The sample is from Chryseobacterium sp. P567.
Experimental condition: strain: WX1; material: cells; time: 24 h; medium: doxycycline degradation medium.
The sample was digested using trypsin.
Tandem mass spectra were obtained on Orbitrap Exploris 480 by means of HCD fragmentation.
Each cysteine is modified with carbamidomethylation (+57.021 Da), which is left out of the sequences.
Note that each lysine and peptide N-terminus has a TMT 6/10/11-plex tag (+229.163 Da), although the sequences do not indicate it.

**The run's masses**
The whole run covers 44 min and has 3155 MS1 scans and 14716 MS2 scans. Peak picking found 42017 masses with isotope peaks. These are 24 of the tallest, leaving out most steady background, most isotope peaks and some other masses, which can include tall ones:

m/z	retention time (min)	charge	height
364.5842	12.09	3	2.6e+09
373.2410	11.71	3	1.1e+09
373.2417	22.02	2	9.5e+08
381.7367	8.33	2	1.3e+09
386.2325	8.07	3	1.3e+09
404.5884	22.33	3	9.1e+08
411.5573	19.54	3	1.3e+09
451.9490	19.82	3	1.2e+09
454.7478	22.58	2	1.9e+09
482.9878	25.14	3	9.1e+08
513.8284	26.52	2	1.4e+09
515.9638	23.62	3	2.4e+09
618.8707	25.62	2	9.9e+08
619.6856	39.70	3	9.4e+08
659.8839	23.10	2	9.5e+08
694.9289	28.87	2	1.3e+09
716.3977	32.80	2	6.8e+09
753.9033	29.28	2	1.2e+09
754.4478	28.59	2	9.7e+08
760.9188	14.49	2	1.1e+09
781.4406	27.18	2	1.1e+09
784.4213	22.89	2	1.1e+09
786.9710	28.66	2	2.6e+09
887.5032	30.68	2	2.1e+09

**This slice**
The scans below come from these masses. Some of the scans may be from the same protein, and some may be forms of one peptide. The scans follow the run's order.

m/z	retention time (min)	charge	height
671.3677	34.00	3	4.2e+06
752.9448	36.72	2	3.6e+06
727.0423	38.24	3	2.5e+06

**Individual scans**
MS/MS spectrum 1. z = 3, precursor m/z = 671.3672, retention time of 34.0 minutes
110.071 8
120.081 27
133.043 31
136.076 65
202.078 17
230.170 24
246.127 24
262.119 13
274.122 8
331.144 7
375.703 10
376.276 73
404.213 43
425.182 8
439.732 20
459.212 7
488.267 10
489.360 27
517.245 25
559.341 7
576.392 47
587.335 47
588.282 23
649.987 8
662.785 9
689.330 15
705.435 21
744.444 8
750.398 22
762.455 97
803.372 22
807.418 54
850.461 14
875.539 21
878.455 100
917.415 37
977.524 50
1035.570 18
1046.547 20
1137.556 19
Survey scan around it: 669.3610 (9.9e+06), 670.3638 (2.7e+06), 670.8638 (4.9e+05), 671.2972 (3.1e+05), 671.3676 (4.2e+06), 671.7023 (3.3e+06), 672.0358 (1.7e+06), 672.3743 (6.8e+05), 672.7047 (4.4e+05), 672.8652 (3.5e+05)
Candidate sequences:
  NSGVYGAVCIGESIK: firm
Source protein: Phenylacetate--CoA ligase family protein (EU348_12975, A0A411DP07, Chryseobacterium indologenes)
Peaks accounted for: 376.28 (y1), 489.36 (y2), 576.39 (y3), 705.44 (y4), 762.46 (y5), 875.54 (y6), 1035.57 (y7), 488.27 (b3), 587.34 (b4), 750.40 (b5), 807.42 (b6), 878.46 (b7), 977.52 (b8), 1137.56 (b9), 744.44 (y5-H2O), 559.34 (a4), 850.46 (a7), 246.13 (internal-CI-CO), 274.12 (internal-CI), 331.14 (internal-AVC), 133.04 (imm. C(cam)), 136.08 (imm. Y), 230.17 (cleaved tag)

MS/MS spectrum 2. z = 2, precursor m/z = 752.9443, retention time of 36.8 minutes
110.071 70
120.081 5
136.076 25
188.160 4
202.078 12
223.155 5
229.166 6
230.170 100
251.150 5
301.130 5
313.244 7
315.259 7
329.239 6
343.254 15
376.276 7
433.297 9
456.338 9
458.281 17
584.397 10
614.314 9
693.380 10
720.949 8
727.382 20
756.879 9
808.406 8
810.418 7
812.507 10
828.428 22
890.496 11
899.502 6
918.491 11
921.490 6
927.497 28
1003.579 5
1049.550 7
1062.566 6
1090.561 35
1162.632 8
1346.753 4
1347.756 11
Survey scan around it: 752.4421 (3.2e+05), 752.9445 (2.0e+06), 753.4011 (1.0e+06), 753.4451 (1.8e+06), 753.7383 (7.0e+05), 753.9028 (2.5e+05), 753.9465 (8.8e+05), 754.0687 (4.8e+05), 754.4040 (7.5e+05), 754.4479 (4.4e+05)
Candidate sequences:
  LIQLDMEGK: firm
Source protein: Copper resistance protein NlpE (EU348_11790, A0A411DU31, Chryseobacterium indologenes)
Peaks accounted for: 376.28 (y1), 433.30 (y2), 693.38 (y4), 808.41 (y5), 921.49 (y6), 1049.55 (y7), 1162.63 (y8), 343.25 (b1), 456.34 (b2), 584.40 (b3), 812.51 (b5), 315.26 (a1), 230.17 (cleaved tag)

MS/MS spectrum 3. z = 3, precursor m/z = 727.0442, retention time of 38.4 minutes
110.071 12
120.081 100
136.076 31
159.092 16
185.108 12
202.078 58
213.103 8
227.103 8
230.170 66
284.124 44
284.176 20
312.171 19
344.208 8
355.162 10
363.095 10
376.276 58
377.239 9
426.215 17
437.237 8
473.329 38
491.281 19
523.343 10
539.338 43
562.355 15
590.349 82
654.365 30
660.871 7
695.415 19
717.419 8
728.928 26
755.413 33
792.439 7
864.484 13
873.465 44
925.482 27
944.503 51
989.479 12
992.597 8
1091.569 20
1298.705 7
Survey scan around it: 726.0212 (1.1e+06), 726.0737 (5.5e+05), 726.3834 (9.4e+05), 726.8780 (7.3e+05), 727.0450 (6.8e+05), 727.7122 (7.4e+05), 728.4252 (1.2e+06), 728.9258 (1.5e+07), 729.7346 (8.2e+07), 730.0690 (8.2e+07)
Candidate sequences:
  FNVPADAFVSM[+15.9949]TDYK: firm
Source protein: T9SS type A sorting domain-containing protein (EU348_02120, A0A411DI76, Chryseobacterium indologenes)
Peaks accounted for: 376.28 (y1), 539.34 (y2), 654.37 (y3), 755.41 (y4), 989.48 (y6), 377.24 (b1), 491.28 (b2), 590.35 (b3), 873.47 (b6), 944.50 (b7), 1091.57 (b8), 925.48 (y6-CH4SO), 562.36 (a3), 284.12 (internal-PAD), 355.16 (internal-PADA), 120.08 (imm. F), 136.08 (imm. Y), 230.17 (cleaved tag)

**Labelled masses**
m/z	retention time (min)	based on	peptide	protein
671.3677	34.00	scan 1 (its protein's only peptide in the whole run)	NSGVYGAVCIGESIK	Phenylacetate--CoA ligase family protein (A0A411DP07) (rests on one peptide)
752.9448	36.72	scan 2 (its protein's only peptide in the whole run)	LIQLDMEGK	Copper resistance protein NlpE (A0A411DU31) (rests on one peptide)
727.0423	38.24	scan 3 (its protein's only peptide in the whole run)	FNVPADAFVSM[+15.9949]TDYK	T9SS type A sorting domain-containing protein (A0A411DI76) (rests on one peptide)